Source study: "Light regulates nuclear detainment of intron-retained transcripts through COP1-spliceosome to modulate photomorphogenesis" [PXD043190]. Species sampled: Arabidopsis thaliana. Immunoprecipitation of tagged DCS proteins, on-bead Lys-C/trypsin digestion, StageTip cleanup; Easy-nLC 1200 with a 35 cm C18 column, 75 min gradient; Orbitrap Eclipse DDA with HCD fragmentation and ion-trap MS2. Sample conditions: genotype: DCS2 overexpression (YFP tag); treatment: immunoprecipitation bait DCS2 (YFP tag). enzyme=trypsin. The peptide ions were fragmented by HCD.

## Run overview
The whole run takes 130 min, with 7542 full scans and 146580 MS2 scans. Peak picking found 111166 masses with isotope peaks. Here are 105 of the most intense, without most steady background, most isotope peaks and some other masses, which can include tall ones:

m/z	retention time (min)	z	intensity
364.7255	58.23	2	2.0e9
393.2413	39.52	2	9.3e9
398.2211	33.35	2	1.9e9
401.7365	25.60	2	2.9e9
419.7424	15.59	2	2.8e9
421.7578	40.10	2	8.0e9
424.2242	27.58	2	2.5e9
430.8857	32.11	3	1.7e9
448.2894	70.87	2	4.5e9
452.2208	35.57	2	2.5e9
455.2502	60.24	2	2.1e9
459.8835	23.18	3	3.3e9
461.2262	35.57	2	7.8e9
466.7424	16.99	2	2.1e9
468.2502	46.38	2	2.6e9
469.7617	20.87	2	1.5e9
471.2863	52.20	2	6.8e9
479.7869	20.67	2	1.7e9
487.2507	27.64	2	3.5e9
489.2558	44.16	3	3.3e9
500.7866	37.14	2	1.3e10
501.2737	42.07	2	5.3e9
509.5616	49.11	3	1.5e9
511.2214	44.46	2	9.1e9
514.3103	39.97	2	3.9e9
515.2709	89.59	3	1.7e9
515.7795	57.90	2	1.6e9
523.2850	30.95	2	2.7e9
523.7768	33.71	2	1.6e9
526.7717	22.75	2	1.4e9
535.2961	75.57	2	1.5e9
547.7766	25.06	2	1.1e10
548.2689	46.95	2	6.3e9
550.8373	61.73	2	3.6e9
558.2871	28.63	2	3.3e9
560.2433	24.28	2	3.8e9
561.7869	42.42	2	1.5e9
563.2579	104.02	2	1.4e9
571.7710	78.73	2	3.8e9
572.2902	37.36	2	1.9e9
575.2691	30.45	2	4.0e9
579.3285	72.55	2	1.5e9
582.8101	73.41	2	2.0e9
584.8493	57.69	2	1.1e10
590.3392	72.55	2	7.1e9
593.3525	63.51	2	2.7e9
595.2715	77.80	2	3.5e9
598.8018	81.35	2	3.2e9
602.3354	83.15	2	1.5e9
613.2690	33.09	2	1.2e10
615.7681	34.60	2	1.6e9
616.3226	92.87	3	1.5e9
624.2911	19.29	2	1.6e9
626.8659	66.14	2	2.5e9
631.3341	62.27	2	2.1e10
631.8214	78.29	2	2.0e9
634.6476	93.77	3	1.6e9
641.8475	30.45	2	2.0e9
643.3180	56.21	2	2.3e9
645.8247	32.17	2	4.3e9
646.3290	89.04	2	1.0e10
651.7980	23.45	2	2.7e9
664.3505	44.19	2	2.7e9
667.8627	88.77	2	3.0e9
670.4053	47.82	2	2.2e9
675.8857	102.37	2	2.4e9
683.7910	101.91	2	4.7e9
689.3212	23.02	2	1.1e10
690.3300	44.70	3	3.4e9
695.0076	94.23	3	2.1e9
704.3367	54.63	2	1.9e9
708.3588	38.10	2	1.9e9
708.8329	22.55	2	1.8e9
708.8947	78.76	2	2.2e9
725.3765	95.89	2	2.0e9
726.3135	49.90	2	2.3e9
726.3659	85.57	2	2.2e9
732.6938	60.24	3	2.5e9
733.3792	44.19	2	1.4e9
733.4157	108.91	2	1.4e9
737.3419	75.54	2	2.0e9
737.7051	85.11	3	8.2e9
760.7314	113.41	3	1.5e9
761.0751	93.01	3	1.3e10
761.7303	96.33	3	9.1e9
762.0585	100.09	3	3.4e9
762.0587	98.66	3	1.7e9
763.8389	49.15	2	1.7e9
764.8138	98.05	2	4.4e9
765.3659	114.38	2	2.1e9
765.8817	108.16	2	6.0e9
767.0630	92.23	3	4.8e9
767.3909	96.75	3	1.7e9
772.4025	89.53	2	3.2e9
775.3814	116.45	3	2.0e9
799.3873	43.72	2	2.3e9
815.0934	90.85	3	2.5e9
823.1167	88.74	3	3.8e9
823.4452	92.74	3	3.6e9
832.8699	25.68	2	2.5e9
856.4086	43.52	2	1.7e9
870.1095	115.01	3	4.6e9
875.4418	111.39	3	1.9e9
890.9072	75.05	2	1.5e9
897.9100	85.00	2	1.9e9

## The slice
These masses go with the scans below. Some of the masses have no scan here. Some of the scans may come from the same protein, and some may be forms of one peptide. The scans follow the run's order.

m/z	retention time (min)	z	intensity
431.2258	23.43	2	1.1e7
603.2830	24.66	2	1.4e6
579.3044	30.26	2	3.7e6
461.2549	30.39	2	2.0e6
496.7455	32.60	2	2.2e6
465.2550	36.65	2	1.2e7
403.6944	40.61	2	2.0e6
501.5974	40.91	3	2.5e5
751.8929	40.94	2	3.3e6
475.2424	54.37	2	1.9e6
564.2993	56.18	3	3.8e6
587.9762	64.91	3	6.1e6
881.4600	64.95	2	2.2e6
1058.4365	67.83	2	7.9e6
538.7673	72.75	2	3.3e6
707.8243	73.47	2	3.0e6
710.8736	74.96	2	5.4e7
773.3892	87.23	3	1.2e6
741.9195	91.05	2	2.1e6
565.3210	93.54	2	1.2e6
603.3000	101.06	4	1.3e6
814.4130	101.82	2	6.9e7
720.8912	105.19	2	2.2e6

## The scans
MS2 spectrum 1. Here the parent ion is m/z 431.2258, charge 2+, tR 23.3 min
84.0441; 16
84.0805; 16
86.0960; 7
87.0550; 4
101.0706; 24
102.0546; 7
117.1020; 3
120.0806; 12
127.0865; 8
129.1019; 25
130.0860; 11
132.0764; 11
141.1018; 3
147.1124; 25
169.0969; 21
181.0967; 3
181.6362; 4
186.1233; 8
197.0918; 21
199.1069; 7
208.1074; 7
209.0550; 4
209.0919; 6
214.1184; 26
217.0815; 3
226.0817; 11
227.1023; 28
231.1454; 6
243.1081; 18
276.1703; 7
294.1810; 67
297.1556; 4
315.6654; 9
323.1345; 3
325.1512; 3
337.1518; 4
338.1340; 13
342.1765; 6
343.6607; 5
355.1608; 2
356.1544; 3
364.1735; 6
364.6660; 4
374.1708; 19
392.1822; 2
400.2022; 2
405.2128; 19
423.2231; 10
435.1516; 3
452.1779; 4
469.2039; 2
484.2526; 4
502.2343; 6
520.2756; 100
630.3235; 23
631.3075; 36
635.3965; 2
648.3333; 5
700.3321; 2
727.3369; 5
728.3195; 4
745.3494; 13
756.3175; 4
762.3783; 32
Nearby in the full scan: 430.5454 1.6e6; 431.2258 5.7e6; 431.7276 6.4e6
Peaks accounted for:
| m/z | ion |
|---|---|
| 147.1124 | y1 |
| 294.1810 | y2 |
| 423.2231 | y3 |
| 520.2756 | y4 |
| 648.3333 | y5 |
| 762.3783 | y6 |
| 214.1184 | b2 |
| 342.1765 | b3 |
| 129.1019 | y1-H2O |
| 130.0860 | y1-NH3 |
| 276.1703 | y2-H2O |
| 405.2128 | y3-H2O |
| 630.3235 | y5-H2O |
| 631.3075 | y5-NH3 |
| 315.6654 | y5-H2O²⁺ |
| 745.3494 | y6-NH3 |
| 197.0918 | b2-NH3 |
| 325.1512 | b3-NH3 |
| 186.1233 | a2 |
| 199.1069 | internal PE-CO |
| 209.0919 | internal PE-H2O |
| 227.1023 | internal PE |
| 243.1081 | internal NQ |
| 337.1518 | internal QPE-H2O |
| 355.1608 | internal QPE |
| 374.1708 | internal PEF |
| 469.2039 | internal NQPE |
| 84.0441 | Imm-E-H2O |
| 84.0805 | Imm-K-NH3 |
| 87.0550 | Imm-N |
| 101.0706 | Imm-Q |
| 102.0546 | Imm-E |
| 120.0806 | Imm-F |
Rank 1: VNQPEFK - 0.99
From: Probable elongation factor 1-gamma 2 (At1g57720, Q9FVT2)

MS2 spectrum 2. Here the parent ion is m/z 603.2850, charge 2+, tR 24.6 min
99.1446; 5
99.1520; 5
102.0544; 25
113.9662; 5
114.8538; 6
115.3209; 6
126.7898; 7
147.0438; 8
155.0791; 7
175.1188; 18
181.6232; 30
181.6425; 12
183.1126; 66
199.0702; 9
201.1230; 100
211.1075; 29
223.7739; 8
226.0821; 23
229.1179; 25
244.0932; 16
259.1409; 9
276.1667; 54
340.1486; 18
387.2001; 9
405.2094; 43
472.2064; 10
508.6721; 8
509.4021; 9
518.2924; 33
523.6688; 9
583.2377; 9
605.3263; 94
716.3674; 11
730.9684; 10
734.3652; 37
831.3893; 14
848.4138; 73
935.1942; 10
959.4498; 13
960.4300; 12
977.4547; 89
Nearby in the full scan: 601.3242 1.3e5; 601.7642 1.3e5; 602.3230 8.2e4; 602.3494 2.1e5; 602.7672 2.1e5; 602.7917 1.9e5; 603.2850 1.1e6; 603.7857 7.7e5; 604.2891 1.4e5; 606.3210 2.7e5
Peaks accounted for:
| m/z | ion |
|---|---|
| 175.1188 | y1 |
| 276.1667 | y2 |
| 405.2094 | y3 |
| 518.2924 | y4 |
| 605.3263 | y5 |
| 734.3652 | y6 |
| 848.4138 | y7 |
| 977.4547 | y8 |
| 229.1179 | b2 |
| 472.2064 | b4 |
| 259.1409 | y2-NH3 |
| 387.2001 | y3-H2O |
| 831.3893 | y7-NH3 |
| 959.4498 | y8-H2O |
| 960.4300 | y8-NH3 |
| 211.1075 | b2-H2O |
| 340.1486 | b3-H2O |
| 583.2377 | b5-H2O |
| 102.0544 | a1 |
| 201.1230 | a2 |
| 226.0821 | internal EN-H2O |
| 244.0932 | internal EN |
Rank 1: EVENESLETR - 0.99
From: hypothetical protein (AT9943_LOCUS22579, A0A7G2FHF4)

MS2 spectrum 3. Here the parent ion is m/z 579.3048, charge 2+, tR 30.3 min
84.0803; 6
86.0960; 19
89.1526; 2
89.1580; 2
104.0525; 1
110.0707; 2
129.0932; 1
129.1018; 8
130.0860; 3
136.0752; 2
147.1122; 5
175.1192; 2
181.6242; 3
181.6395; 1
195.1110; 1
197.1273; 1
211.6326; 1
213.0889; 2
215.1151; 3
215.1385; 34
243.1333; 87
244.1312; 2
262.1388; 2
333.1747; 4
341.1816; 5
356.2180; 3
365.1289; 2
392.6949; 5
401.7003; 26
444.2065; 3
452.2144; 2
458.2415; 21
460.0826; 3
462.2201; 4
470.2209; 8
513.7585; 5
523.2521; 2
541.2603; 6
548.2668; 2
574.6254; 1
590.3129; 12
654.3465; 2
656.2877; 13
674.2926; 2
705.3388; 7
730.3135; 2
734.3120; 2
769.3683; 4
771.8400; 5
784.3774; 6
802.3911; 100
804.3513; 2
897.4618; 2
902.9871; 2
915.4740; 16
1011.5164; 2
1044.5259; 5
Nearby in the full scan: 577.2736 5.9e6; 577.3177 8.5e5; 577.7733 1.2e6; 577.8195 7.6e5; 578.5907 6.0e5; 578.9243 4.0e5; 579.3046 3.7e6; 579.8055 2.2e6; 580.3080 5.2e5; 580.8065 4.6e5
Peaks accounted for:
| m/z | ion |
|---|---|
| 147.1122 | y1 |
| 262.1388 | y2 |
| 333.1747 | y3 |
| 462.2201 | y4 |
| 590.3129 | y5 |
| 705.3388 | y6 |
| 802.3911 | y7 |
| 401.7003 | y7²⁺ |
| 915.4740 | y8 |
| 458.2415 | y8²⁺ |
| 1044.5259 | y9 |
| 243.1333 | b2 |
| 356.2180 | b3 |
| 129.1018 | y1-H2O |
| 130.0860 | y1-NH3 |
| 244.1312 | y2-H2O |
| 444.2065 | y4-H2O |
| 784.3774 | y7-H2O |
| 392.6949 | y7-H2O²⁺ |
| 897.4618 | y8-H2O |
| 513.7585 | y9-H2O²⁺ |
| 215.1385 | a2 |
| 341.1816 | internal PDK |
| 470.2209 | internal PDKE |
| 541.2603 | internal PDKEA |
| 656.2877 | internal PDKEAD |
| 84.0803 | Imm-K-NH3 |
| 86.0960 | Imm-L/I |
Rank 1: LEIPDKEADK - 0.99
From: Acyl carrier protein 1, mitochondrial (MTACP1, P53665)

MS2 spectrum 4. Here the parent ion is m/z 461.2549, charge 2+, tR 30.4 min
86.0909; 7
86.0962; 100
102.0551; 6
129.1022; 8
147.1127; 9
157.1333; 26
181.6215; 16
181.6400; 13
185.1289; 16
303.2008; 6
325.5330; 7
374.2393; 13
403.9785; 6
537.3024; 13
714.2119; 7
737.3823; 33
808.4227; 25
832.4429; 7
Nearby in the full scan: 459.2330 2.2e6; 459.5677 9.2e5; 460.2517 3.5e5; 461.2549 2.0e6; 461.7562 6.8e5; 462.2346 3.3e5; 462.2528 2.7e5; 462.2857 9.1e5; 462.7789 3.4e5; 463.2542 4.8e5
Peaks accounted for:
| m/z | ion |
|---|---|
| 147.1127 | y1 |
| 303.2008 | y3 |
| 374.2393 | y4 |
| 537.3024 | y5 |
| 737.3823 | y7 |
| 808.4227 | y8 |
| 185.1289 | b2 |
| 129.1022 | y1-H2O |
| 157.1333 | a2 |
| 86.0962 | Imm-L/I |
| 102.0551 | Imm-E |
Rank 1: IAAEYAGVK - 0.99
From: Probable elongation factor 1-gamma 2 (At1g57720, Q9FVT2)

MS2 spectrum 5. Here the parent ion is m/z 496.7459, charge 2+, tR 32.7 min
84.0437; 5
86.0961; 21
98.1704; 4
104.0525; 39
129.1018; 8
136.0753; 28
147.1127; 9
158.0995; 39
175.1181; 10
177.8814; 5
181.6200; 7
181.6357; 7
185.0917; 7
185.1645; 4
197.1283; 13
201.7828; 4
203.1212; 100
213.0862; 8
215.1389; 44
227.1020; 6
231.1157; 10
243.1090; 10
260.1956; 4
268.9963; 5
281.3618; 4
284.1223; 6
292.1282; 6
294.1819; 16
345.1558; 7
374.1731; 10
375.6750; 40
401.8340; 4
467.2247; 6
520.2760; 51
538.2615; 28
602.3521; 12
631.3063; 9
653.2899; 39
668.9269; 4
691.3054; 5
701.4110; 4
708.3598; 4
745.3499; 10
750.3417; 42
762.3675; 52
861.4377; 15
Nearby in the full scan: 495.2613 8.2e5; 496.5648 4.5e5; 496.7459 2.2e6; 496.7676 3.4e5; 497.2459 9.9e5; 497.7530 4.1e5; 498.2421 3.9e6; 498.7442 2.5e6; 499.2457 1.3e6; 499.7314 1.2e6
Against scan 1, the neutral mass is about 131.04 Da heavier. Shared peaks include scan 1's y1, y2, y4 and y6. Shifted by that mass: that scan's b2 to 345.1558 (b3 here).
Peaks accounted for:
| m/z | ion |
|---|---|
| 147.1127 | y1 |
| 294.1819 | y2 |
| 520.2760 | y4 |
| 762.3675 | y6 |
| 861.4377 | y7 |
| 231.1157 | b2 |
| 345.1558 | b3 |
| 129.1018 | y1-H2O |
| 631.3063 | y5-NH3 |
| 745.3499 | y6-NH3 |
| 203.1212 | a2 |
| 227.1020 | internal PE |
| 243.1090 | internal NQ |
| 374.1731 | internal PEF |
| 84.0437 | Imm-E-H2O |
| 104.0525 | Imm-M |
Rank 1: MVNQPEFK - 0.99
From: Probable elongation factor 1-gamma 2 (At1g57720, Q9FVT2)

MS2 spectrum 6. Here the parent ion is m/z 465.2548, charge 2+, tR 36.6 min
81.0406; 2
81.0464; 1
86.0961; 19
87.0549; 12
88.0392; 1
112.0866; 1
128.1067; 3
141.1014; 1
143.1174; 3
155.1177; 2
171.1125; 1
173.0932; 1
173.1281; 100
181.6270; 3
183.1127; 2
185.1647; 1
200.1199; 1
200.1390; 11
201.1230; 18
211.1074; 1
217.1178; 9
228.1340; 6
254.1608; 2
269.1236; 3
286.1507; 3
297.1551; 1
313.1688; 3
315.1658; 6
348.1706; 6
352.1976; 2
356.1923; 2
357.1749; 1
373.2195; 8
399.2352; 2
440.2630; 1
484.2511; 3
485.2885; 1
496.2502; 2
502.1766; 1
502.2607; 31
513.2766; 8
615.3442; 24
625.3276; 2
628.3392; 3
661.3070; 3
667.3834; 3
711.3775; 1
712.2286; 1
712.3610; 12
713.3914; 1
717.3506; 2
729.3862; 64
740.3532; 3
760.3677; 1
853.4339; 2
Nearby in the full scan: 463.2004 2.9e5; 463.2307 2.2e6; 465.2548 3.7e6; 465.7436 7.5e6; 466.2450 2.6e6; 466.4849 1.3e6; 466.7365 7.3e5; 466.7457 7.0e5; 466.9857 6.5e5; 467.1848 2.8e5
Peaks accounted for:
| m/z | ion |
|---|---|
| 217.1178 | y2 |
| 373.2195 | y3 |
| 502.2607 | y4 |
| 615.3442 | y5 |
| 729.3862 | y6 |
| 201.1230 | b2 |
| 315.1658 | b3 |
| 713.3914 | b6 |
| 356.1923 | y3-NH3 |
| 484.2511 | y4-H2O |
| 711.3775 | y6-H2O |
| 712.3610 | y6-NH3 |
| 183.1127 | b2-H2O |
| 297.1551 | b3-H2O |
| 173.1281 | a2 |
| 200.1390 | internal LN-CO |
| 228.1340 | internal LN |
| 254.1608 | internal RP |
| 286.1507 | internal ER |
| 357.1749 | internal NIE |
| 399.2352 | internal IER |
| 513.2766 | internal NIER |
| 86.0961 | Imm-L/I |
| 87.0549 | Imm-N |
| 112.0866 | Imm-R-NH3 |
Rank 1: SLNIERPT - 0.99
From: Tubulin alpha-6 chain (TUBA6, P29511)

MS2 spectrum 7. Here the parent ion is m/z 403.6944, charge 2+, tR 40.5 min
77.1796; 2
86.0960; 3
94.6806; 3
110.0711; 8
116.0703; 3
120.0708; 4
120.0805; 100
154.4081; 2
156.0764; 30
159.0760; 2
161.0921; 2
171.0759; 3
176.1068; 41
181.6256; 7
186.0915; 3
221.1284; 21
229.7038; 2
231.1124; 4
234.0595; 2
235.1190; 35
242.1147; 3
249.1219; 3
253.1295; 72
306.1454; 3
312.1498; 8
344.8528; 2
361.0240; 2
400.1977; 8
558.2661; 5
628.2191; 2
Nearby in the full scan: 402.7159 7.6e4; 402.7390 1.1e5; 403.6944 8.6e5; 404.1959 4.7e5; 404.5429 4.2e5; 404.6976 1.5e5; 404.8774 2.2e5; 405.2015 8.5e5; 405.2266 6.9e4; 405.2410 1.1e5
Peaks accounted for:
| m/z | ion |
|---|---|
| 156.0764 | y1 |
| 253.1295 | y2 |
| 400.1977 | y3 |
| 558.2661 | y5 |
| 249.1219 | b2 |
| 235.1190 | y2-H2O |
| 231.1124 | b2-H2O |
| 221.1284 | a2 |
| 159.0760 | internal SA |
| 306.1454 | internal SAF |
| 110.0711 | Imm-H |
| 120.0805 | Imm-F |
Rank 1: FTSAFPH - 0.90
From: Probable elongation factor 1-gamma 2 (At1g57720, Q9FVT2)

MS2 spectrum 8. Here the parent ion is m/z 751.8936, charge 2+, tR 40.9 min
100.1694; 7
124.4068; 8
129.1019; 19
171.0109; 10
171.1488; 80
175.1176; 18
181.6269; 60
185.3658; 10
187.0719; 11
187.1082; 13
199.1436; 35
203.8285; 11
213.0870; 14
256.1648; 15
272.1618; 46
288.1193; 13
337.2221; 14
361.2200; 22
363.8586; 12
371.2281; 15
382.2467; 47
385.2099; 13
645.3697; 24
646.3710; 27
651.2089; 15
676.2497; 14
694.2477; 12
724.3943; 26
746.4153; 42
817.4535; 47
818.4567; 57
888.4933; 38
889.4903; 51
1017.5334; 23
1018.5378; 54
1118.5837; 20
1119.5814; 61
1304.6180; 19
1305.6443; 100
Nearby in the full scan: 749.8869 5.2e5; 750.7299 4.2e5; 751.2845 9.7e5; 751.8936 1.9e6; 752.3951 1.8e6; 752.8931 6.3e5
Peaks accounted for:
| m/z | ion |
|---|---|
| 175.1176 | y1 |
| 361.2200 | y3 |
| 645.3697 | y6 |
| 746.4153 | y7 |
| 817.4535 | y8 |
| 888.4933 | y9 |
| 1017.5334 | y10 |
| 1118.5837 | y11 |
| 199.1436 | b2 |
| 256.1648 | b3 |
| 385.2099 | b4 |
| 171.1488 | a2 |
| 288.1193 | internal GET |
Rank 1: VVGETEAATGQVSVR - 0.99
From: Threonine--tRNA ligase, mitochondrial 1 (THRRS, O04630)

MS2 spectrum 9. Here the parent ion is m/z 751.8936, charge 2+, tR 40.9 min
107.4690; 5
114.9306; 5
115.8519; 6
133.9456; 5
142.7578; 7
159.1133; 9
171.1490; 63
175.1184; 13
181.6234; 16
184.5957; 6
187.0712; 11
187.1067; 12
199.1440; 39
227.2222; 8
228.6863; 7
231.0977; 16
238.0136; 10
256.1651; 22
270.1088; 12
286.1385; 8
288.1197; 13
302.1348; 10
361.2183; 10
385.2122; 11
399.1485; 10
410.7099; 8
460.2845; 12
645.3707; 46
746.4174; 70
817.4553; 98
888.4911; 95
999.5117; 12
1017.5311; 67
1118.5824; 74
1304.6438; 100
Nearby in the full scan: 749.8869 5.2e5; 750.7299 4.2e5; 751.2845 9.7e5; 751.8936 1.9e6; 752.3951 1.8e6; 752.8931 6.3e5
Same precursor as scan 8 and at about the same time. Recurring here: scan 8's y1, y3, y6, y7, y8, y9, y10 and y11.
Peaks accounted for:
| m/z | ion |
|---|---|
| 175.1184 | y1 |
| 361.2183 | y3 |
| 460.2845 | y4 |
| 645.3707 | y6 |
| 746.4174 | y7 |
| 817.4553 | y8 |
| 888.4911 | y9 |
| 1017.5311 | y10 |
| 1118.5824 | y11 |
| 1304.6438 | y13 |
| 199.1440 | b2 |
| 256.1651 | b3 |
| 385.2122 | b4 |
| 999.5117 | y10-H2O |
| 171.1490 | a2 |
| 159.1133 | internal VS-CO |
| 187.0712 | internal GE |
| 187.1067 | internal VS |
| 231.0977 | internal ET |
| 270.1088 | internal GET-H2O |
| 286.1385 | internal VGE |
| 288.1197 | internal GET |
| 302.1348 | internal TEA |
Rank 1: VVGETEAATGQVSVR - 0.99
From: Threonine--tRNA ligase, mitochondrial 1 (THRRS, O04630)

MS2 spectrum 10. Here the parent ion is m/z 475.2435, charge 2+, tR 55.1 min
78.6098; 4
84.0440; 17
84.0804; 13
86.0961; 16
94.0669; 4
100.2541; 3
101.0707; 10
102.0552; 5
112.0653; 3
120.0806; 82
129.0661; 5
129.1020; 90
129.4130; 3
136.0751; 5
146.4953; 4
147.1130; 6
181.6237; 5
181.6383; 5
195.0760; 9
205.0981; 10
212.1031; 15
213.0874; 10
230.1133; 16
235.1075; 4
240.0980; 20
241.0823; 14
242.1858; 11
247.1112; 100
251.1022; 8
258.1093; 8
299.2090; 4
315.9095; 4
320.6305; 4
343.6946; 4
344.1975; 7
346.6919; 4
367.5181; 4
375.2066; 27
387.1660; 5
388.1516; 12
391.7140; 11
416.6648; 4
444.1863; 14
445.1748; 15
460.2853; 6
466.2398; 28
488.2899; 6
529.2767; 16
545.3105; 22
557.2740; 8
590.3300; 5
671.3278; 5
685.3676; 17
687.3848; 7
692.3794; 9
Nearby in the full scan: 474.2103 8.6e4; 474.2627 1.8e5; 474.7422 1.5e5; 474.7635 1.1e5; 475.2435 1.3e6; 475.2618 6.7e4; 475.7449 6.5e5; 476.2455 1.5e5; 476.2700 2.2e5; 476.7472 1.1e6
Peaks accounted for:
| m/z | ion |
|---|---|
| 247.1112 | y2 |
| 375.2066 | y3 |
| 488.2899 | y4 |
| 545.3105 | y5 |
| 692.3794 | y6 |
| 346.6919 | y6²⁺ |
| 258.1093 | b2 |
| 240.0980 | b2-H2O |
| 241.0823 | b2-NH3 |
| 387.1660 | b3-H2O |
| 388.1516 | b3-NH3 |
| 444.1863 | b4-H2O |
| 445.1748 | b4-NH3 |
| 557.2740 | b5-H2O |
| 685.3676 | b6-H2O |
| 391.7140 | b7-H2O²⁺ |
| 101.0707 | a1 |
| 230.1133 | a2 |
| 466.2398 | parent-H2O²⁺ |
| 205.0981 | internal FG |
| 242.1858 | internal LK |
| 299.2090 | internal GLK |
| 84.0440 | Imm-E-H2O |
| 84.0804 | Imm-K-NH3 |
| 86.0961 | Imm-L/I |
| 102.0552 | Imm-E |
| 120.0806 | Imm-F |
Rank 1: QEFGLKPM - 0.99
From: Threonine--tRNA ligase, mitochondrial 1 (THRRS, O04630)

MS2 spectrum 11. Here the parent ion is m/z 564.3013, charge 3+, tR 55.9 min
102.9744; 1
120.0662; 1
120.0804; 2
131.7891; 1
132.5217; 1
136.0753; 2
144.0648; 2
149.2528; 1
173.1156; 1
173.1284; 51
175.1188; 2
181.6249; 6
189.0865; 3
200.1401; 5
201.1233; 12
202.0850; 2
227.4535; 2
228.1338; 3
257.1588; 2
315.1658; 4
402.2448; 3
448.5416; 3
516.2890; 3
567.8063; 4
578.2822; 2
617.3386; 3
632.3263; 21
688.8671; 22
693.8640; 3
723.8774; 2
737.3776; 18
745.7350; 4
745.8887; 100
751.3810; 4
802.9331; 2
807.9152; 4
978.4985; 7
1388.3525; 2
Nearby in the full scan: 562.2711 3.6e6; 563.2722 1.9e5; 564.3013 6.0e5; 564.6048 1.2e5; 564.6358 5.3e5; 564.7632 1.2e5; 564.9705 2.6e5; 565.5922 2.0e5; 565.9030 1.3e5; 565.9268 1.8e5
Against scan 6, the neutral mass is about 761.39 Da heavier. The peaks in common include scan 6's b2 and b3. Shifted by that mass: scan 6's y2 to 978.4985 (y8 here).
Peaks accounted for:
| m/z | ion |
|---|---|
| 175.1188 | y1 |
| 402.2448 | y3 |
| 516.2890 | y4 |
| 617.3386 | y5 |
| 978.4985 | y8 |
| 567.8063 | y9²⁺ |
| 632.3263 | y10²⁺ |
| 688.8671 | y11²⁺ |
| 745.8887 | y12²⁺ |
| 201.1233 | b2 |
| 315.1658 | b3 |
| 737.3776 | y12-NH3²⁺ |
| 173.1284 | a2 |
| 200.1401 | internal LN-CO |
| 228.1338 | internal LN |
| 136.0753 | Imm-Y |
Rank 1: SLNIERPTYTNLNR - 0.99
From: Tubulin alpha-6 chain (TUBA6, P29511)

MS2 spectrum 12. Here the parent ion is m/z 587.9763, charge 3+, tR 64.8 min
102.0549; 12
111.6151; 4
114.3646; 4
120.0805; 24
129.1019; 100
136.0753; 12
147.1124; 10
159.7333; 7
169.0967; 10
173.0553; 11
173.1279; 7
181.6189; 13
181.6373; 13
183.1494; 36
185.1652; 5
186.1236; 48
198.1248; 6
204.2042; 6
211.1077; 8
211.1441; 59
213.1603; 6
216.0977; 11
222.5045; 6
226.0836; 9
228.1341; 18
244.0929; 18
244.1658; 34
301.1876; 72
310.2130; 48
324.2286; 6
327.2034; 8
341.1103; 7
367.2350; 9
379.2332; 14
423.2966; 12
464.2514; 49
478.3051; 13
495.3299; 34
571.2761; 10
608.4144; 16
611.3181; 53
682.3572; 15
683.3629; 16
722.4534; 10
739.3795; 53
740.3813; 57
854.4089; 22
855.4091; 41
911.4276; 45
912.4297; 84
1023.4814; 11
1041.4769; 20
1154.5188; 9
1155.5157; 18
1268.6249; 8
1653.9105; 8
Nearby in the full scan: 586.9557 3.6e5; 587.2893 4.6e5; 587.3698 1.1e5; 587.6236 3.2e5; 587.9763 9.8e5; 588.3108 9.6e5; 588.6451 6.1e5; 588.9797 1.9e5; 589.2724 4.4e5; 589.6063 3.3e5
Peaks accounted for:
| m/z | ion |
|---|---|
| 147.1124 | y1 |
| 244.1658 | y2 |
| 301.1876 | y3 |
| 464.2514 | y4 |
| 611.3181 | y5 |
| 682.3572 | y6 |
| 739.3795 | y7 |
| 854.4089 | y8 |
| 911.4276 | y9 |
| 1154.5188 | y11 |
| 740.3813 | y14²⁺ |
| 186.1236 | b2 |
| 495.3299 | b5 |
| 608.4144 | b6 |
| 722.4534 | b7 |
| 129.1019 | y1-H2O |
| 169.0967 | b2-NH3 |
| 379.2332 | b4-NH3 |
| 478.3051 | b5-NH3 |
| 173.0553 | internal GD |
| 183.1494 | internal PL-CO |
| 185.1652 | internal LV-CO |
| 211.1441 | internal PL |
| 213.1603 | internal LV |
| 216.0977 | internal NE-CO |
| 226.0836 | internal NE-H2O |
| 228.1341 | internal LN |
| 244.0929 | internal NE |
| 310.2130 | internal PLV |
| 327.2034 | internal VLN |
| 423.2966 | internal PLVL |
| 102.0549 | Imm-E |
| 120.0805 | Imm-F |
| 136.0753 | Imm-Y |
Rank 1: GKPLVLNEGDGAFYGPK - 0.99
From: Threonine--tRNA ligase, mitochondrial 1 (THRRS, O04630)

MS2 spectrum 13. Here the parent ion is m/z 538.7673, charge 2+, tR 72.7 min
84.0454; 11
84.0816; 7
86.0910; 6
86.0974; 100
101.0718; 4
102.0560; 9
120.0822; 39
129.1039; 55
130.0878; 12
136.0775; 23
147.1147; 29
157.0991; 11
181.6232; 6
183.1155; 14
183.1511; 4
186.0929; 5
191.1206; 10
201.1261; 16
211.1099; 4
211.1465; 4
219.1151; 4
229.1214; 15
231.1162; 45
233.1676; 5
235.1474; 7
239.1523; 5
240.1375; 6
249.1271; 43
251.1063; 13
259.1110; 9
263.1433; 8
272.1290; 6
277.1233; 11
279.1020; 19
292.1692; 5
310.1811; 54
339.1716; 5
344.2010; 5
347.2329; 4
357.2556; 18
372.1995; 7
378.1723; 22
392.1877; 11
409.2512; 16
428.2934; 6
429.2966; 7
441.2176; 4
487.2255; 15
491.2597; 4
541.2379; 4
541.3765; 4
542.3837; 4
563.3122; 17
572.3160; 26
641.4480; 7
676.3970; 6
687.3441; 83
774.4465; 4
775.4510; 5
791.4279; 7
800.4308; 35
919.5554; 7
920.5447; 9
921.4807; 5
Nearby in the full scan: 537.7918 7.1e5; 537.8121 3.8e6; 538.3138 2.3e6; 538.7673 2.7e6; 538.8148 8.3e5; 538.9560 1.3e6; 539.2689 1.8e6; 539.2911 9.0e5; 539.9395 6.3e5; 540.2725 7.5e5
Peaks accounted for:
| m/z | ion |
|---|---|
| 147.1147 | y1 |
| 310.1811 | y2 |
| 409.2512 | y3 |
| 572.3160 | y4 |
| 687.3441 | y5 |
| 800.4308 | y6 |
| 277.1233 | b2 |
| 129.1039 | y1-H2O |
| 130.0878 | y1-NH3 |
| 292.1692 | y2-H2O |
| 259.1110 | b2-H2O |
| 372.1995 | b3-H2O |
| 487.2255 | b4-H2O |
| 102.0560 | a1 |
| 249.1271 | a2 |
| 201.1261 | internal ID-CO |
| 229.1214 | internal ID |
| 235.1474 | internal YV-CO |
| 251.1063 | internal DY-CO |
| 263.1433 | internal YV |
| 279.1020 | internal DY |
| 378.1723 | internal DYV |
| 392.1877 | internal IDY |
| 491.2597 | internal IDYV |
| 541.2379 | internal DYVY |
| 84.0454 | Imm-E-H2O |
| 84.0816 | Imm-K-NH3 |
| 86.0974 | Imm-L/I |
| 120.0822 | Imm-F |
| 136.0775 | Imm-Y |
Rank 1: EFIDYVYK - 0.99
From: Threonine--tRNA ligase, mitochondrial 1 (THRRS, O04630)

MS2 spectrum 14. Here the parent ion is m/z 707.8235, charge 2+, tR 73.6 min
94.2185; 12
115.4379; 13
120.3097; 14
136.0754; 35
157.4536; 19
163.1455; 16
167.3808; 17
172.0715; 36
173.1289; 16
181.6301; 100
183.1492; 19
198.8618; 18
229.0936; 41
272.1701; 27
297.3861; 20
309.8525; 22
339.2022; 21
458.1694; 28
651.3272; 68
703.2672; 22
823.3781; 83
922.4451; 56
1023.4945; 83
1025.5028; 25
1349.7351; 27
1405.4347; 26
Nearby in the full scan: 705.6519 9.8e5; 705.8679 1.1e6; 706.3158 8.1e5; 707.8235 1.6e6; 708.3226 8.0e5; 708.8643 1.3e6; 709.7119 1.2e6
Peaks accounted for:
| m/z | ion |
|---|---|
| 272.1701 | y2 |
| 651.3272 | y5 |
| 823.3781 | y7 |
| 922.4451 | y8 |
| 1023.4945 | y9 |
| 172.0715 | b2 |
| 229.0936 | b3 |
| 136.0754 | Imm-Y |
Rank 1: NGGYTVGDFMTPR - 0.99
From: CBS domain-containing protein CBSX2, chloroplastic (CBSX2, Q9C5D0)

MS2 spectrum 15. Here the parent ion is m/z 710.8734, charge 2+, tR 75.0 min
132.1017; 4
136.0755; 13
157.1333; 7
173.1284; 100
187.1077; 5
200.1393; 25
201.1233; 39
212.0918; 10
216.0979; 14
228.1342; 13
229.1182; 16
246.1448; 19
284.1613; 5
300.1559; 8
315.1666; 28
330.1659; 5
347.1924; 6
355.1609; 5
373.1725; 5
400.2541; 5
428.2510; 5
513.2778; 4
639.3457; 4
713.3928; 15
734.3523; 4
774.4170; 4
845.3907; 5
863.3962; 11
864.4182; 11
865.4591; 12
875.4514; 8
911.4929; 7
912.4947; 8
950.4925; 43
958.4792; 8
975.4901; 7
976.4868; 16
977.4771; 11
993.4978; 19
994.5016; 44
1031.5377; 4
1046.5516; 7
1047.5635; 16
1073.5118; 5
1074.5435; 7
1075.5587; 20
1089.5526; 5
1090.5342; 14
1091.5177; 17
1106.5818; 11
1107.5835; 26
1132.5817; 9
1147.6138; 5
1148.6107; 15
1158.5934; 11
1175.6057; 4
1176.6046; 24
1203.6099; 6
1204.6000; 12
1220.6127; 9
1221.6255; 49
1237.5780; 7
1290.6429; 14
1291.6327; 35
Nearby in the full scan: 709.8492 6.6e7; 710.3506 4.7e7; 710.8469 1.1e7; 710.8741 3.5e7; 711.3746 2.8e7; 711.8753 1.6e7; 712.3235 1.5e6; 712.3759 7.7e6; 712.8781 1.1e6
Against scan 11, the neutral mass is about 270.15 Da lighter. The peaks in common include that scan's b2 and b3. Shifted by that mass: scan 11's y4 to 246.1448 (y2 here), y5 to 347.1924 (y3 here).
Peaks accounted for:
| m/z | ion |
|---|---|
| 132.1017 | y1 |
| 246.1448 | y2 |
| 347.1924 | y3 |
| 993.4978 | y8 |
| 1106.5818 | y9 |
| 1220.6127 | y10 |
| 201.1233 | b2 |
| 315.1666 | b3 |
| 428.2510 | b4 |
| 713.3928 | b6 |
| 911.4929 | b8 |
| 1175.6057 | b10 |
| 228.1342 | y2-H2O |
| 229.1182 | y2-NH3 |
| 330.1659 | y3-NH3 |
| 975.4901 | y8-H2O |
| 1089.5526 | y9-NH3 |
| 1203.6099 | y10-NH3 |
| 173.1284 | a2 |
| 400.2541 | a4 |
| 1147.6138 | a10 |
| 513.2778 | internal NIER |
| 136.0755 | Imm-Y |
Rank 1: SLNIERPTYTNL - 0.99
From: Tubulin alpha-6 chain (TUBA6, P29511)

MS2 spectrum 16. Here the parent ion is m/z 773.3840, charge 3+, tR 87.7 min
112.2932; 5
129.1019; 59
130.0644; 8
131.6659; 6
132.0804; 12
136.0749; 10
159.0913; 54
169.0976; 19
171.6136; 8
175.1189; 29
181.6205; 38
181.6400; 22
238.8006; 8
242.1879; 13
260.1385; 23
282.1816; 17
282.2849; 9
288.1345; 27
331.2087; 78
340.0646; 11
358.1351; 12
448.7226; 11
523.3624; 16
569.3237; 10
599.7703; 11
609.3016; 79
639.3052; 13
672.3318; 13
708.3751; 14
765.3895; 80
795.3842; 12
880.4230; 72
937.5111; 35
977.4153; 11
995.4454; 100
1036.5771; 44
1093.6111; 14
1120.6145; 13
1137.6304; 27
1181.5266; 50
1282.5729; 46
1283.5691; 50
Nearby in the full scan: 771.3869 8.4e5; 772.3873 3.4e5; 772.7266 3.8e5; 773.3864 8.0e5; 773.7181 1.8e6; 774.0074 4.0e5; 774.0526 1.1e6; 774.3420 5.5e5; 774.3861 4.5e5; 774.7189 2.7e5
Peaks accounted for:
| m/z | ion |
|---|---|
| 175.1189 | y1 |
| 331.2087 | y3 |
| 609.3016 | y5 |
| 708.3751 | y6 |
| 765.3895 | y7 |
| 880.4230 | y8 |
| 995.4454 | y9 |
| 1181.5266 | y10 |
| 1282.5729 | y11 |
| 242.1879 | b2 |
| 523.3624 | b5 |
| 937.5111 | b10 |
| 1036.5771 | b11 |
| 1137.6304 | b12 |
| 569.3237 | b12²⁺ |
| 282.1816 | b6-NH3²⁺ |
| 1120.6145 | b12-NH3 |
| 169.0976 | internal PA |
| 260.1385 | internal TW-CO |
| 288.1345 | internal TW |
| 358.1351 | internal GGNE |
| 136.0749 | Imm-Y |
| 159.0913 | Imm-W |
| 1283.5691 | y11+i |
Rank 1: KLPAIGGNEGVTWDDGVYDGVR - 0.99
From: Jacalin-related lectin 22 (JAL22, O80950)

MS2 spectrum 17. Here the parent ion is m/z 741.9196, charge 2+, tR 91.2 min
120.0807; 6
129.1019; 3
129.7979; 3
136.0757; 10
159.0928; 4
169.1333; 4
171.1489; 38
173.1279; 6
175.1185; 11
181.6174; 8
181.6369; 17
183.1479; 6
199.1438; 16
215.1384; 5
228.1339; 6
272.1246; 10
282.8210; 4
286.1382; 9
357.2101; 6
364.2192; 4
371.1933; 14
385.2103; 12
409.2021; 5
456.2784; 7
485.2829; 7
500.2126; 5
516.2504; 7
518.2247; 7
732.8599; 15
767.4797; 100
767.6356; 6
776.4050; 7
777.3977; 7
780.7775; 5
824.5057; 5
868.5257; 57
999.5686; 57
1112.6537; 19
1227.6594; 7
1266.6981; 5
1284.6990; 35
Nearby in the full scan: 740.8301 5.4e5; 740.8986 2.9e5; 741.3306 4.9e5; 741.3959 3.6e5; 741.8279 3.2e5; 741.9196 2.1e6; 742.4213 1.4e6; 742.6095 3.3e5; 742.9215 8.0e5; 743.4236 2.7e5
Peaks accounted for:
| m/z | ion |
|---|---|
| 175.1185 | y1 |
| 767.4797 | y7 |
| 868.5257 | y8 |
| 999.5686 | y9 |
| 1112.6537 | y10 |
| 1284.6990 | y12 |
| 199.1438 | b2 |
| 371.1933 | b4 |
| 1266.6981 | y12-H2O |
| 171.1489 | a2 |
| 272.1246 | internal VGD |
| 286.1382 | internal GDL |
| 385.2103 | internal VGDL |
Rank 1: VVGDLMTPSPLVVR - 0.99
From: CBS domain-containing protein CBSX2, chloroplastic (CBSX2, Q9C5D0)

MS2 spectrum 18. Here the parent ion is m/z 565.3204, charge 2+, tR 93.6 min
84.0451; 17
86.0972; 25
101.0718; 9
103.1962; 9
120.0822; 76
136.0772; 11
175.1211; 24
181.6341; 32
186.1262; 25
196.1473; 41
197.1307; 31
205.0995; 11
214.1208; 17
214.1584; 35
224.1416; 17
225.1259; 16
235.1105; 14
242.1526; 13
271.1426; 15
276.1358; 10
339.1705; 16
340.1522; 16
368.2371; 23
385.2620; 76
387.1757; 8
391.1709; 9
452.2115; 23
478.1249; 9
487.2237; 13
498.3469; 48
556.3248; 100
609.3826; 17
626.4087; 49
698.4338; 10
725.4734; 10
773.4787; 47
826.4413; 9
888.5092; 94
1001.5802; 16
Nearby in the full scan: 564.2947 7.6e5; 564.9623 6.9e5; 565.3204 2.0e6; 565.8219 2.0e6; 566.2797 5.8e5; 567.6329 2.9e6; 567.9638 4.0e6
Peaks accounted for:
| m/z | ion |
|---|---|
| 175.1211 | y1 |
| 385.2620 | y3 |
| 498.3469 | y4 |
| 626.4087 | y5 |
| 773.4787 | y6 |
| 888.5092 | y7 |
| 1001.5802 | y8 |
| 242.1526 | b2 |
| 368.2371 | y3-NH3 |
| 609.3826 | y5-NH3 |
| 224.1416 | b2-H2O |
| 225.1259 | b2-NH3 |
| 339.1705 | b3-H2O |
| 340.1522 | b3-NH3 |
| 487.2237 | b4-NH3 |
| 101.0718 | a1 |
| 214.1584 | a2 |
| 556.3248 | parent-H2O²⁺ |
| 276.1358 | internal FQ |
| 84.0451 | Imm-Q-NH3 |
| 86.0972 | Imm-L/I |
| 120.0822 | Imm-F |
Rank 1: QLDFQLPIR - 0.99
From: Threonine--tRNA ligase, mitochondrial 1 (THRRS, O04630)

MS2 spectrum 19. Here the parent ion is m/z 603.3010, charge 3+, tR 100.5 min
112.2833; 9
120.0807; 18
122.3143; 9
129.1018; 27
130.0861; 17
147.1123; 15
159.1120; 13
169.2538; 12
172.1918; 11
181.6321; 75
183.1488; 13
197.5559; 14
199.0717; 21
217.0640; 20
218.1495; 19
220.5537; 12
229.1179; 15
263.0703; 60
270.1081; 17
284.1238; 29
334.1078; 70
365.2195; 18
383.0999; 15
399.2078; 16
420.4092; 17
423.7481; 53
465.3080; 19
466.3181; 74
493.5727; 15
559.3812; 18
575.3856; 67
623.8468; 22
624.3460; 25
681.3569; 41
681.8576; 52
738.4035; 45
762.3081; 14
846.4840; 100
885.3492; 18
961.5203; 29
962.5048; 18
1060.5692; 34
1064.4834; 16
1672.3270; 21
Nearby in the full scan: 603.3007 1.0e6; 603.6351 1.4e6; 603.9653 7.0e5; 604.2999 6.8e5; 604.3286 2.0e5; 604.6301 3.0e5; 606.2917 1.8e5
Peaks accounted for:
| m/z | ion |
|---|---|
| 147.1123 | y1 |
| 218.1495 | y2 |
| 365.2195 | y3 |
| 846.4840 | y7 |
| 423.7481 | y7²⁺ |
| 961.5203 | y8 |
| 1060.5692 | y9 |
| 623.8468 | y11²⁺ |
| 681.3569 | y12²⁺ |
| 263.0703 | b2 |
| 334.1078 | b3 |
| 129.1018 | y1-H2O |
| 130.0861 | y1-NH3 |
| 199.0717 | b2-CH4SO |
| 270.1081 | b3-CH4SO |
| 120.0807 | Imm-F |
| 624.3460 | y11²⁺+i |
| 681.8576 | y12²⁺+i |
Rank 1: M[+15.9949]DAIDSVVDPLRDFAK - 0.99
From: Protein transport protein Sec61 subunit gamma-1 (SEC61G1, P0DI74)

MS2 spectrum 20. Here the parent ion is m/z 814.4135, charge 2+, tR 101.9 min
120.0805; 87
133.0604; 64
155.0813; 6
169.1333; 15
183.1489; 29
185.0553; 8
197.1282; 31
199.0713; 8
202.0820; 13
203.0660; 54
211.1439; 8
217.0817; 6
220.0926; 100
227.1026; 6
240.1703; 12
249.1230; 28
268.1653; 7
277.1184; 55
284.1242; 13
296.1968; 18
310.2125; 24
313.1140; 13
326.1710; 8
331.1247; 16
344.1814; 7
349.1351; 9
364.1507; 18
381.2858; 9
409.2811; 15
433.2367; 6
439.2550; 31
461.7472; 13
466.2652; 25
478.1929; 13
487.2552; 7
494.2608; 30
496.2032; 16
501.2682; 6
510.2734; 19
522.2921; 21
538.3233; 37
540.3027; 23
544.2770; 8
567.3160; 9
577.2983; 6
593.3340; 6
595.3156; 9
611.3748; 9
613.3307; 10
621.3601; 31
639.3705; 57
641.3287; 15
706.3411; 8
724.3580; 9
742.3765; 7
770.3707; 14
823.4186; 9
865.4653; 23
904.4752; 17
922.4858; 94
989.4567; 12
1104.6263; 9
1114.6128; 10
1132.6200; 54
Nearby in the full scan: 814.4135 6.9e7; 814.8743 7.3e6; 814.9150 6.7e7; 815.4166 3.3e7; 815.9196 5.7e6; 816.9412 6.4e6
Peaks accounted for:
| m/z | ion |
|---|---|
| 133.0604 | y1 |
| 220.0926 | y2 |
| 349.1351 | y3 |
| 496.2032 | y4 |
| 706.3411 | y6 |
| 989.4567 | y9 |
| 197.1282 | b2 |
| 296.1968 | b3 |
| 409.2811 | b4 |
| 538.3233 | b5 |
| 639.3705 | b6 |
| 865.4653 | b8 |
| 922.4858 | b9 |
| 1132.6200 | b11 |
| 202.0820 | y2-H2O |
| 203.0660 | y2-NH3 |
| 331.1247 | y3-H2O |
| 478.1929 | y4-H2O |
| 621.3601 | b6-H2O |
| 904.4752 | b9-H2O |
| 1114.6128 | b11-H2O |
| 169.1333 | a2 |
| 381.2858 | a4 |
| 611.3748 | a6 |
| 1104.6263 | a11 |
| 155.0813 | internal GP |
| 183.1489 | internal PI-CO |
| 199.0713 | internal ES-H2O |
| 211.1439 | internal PI |
| 217.0817 | internal ES |
| 227.1026 | internal PE |
| 249.1230 | internal FE-CO |
| 268.1653 | internal GPI |
| 277.1184 | internal FE |
| 284.1242 | internal PEG |
| 310.2125 | internal PVL |
| 326.1710 | internal LET-H2O |
| 344.1814 | internal LET |
| 364.1507 | internal FES |
| 439.2550 | internal PVLE |
| 487.2552 | internal PIFE |
| 494.2608 | internal PEGPI |
| 540.3027 | internal PVLET |
| 641.3287 | internal PEGPIF |
| 120.0805 | Imm-F |
Rank 1: VPVLETPEGPIFESN - 0.98
From: Probable elongation factor 1-gamma 2 (At1g57720, Q9FVT2)

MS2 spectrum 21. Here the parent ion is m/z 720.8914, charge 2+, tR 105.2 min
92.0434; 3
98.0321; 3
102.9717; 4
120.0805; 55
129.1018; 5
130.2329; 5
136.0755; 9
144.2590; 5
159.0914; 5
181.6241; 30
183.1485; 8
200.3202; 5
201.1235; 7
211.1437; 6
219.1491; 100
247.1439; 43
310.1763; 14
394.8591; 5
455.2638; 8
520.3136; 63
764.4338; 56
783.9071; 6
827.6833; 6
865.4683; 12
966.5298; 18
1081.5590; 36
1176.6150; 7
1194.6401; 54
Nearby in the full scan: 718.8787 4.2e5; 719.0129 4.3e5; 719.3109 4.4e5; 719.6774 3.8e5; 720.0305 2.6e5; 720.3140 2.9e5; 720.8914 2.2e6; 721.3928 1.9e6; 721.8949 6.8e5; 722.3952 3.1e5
Peaks accounted for:
| m/z | ion |
|---|---|
| 310.1763 | y2 |
| 520.3136 | y4 |
| 764.4338 | y6 |
| 966.5298 | y8 |
| 1081.5590 | y9 |
| 1194.6401 | y10 |
| 247.1439 | b2 |
| 129.1018 | y1-H2O |
| 219.1491 | a2 |
| 183.1485 | internal PL-CO |
| 211.1437 | internal PL |
| 455.2638 | internal PFPL |
| 120.0805 | Imm-F |
| 136.0755 | Imm-Y |
Rank 1: FVLDTTPFPLYK - 0.99
From: Jacalin-related lectin 22 (JAL22, O80950)

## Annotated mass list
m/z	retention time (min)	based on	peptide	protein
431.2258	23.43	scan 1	VNQPEFK	At1g57720
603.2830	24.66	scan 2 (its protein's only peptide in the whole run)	EVENESLETR	hypothetical protein (A0A7G2FHF4) (rests on one peptide)
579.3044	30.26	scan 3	LEIPDKEADK	MTACP1
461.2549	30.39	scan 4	IAAEYAGVK	At1g57720
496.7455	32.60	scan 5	MVNQPEFK	At1g57720
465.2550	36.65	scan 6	SLNIERPT	TUBA6
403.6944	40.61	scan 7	FTSAFPH	At1g57720
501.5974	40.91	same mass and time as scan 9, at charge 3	VVGETEAATGQVSVR	THRRS
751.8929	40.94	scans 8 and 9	VVGETEAATGQVSVR	THRRS
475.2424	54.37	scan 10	QEFGLKPM	THRRS
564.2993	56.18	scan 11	SLNIERPTYTNLNR	TUBA6
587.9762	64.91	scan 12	GKPLVLNEGDGAFYGPK	THRRS
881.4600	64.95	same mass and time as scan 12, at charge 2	GKPLVLNEGDGAFYGPK	THRRS
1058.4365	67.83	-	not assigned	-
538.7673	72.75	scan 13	EFIDYVYK	THRRS
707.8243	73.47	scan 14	NGGYTVGDFMTPR	CBSX2
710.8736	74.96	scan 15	SLNIERPTYTNL	TUBA6
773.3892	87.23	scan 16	KLPAIGGNEGVTWDDGVYDGVR	JAL22
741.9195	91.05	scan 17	VVGDLMTPSPLVVR	CBSX2
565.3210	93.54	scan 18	QLDFQLPIR	THRRS
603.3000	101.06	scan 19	M[+15.9949]DAIDSVVDPLRDFAK	SEC61G1
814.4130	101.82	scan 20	VPVLETPEGPIFESN	At1g57720
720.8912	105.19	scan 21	FVLDTTPFPLYK	JAL22

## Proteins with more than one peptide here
- Scans 1, 4, 5, 7 and 20: 5 peptides of Probable elongation factor 1-gamma 2 (At1g57720, Q9FVT2). These scans cover residues 19-27, 54-68, 179-185 and 193-200 of its 413 residues.
- Scans 6, 11 and 15: 3 peptides of Tubulin alpha-6 chain (TUBA6, P29511). These scans cover residues 216-229 of its 450 residues.
- Scans 8, 9, 10, 12, 13 and 18: 5 peptides of Threonine--tRNA ligase, mitochondrial 1 (THRRS, O04630). These scans cover residues 398-405, 475-482, 521-537, 556-564 and 668-682 of its 709 residues.
- Scans 14 and 17: 2 peptides of CBS domain-containing protein CBSX2, chloroplastic (CBSX2, Q9C5D0). These scans cover residues 74-86 and 172-185 of its 238 residues.
- Scans 16 and 21: 2 peptides of Jacalin-related lectin 22 (JAL22, O80950). These scans cover residues 151-162 and 313-334 of its 458 residues.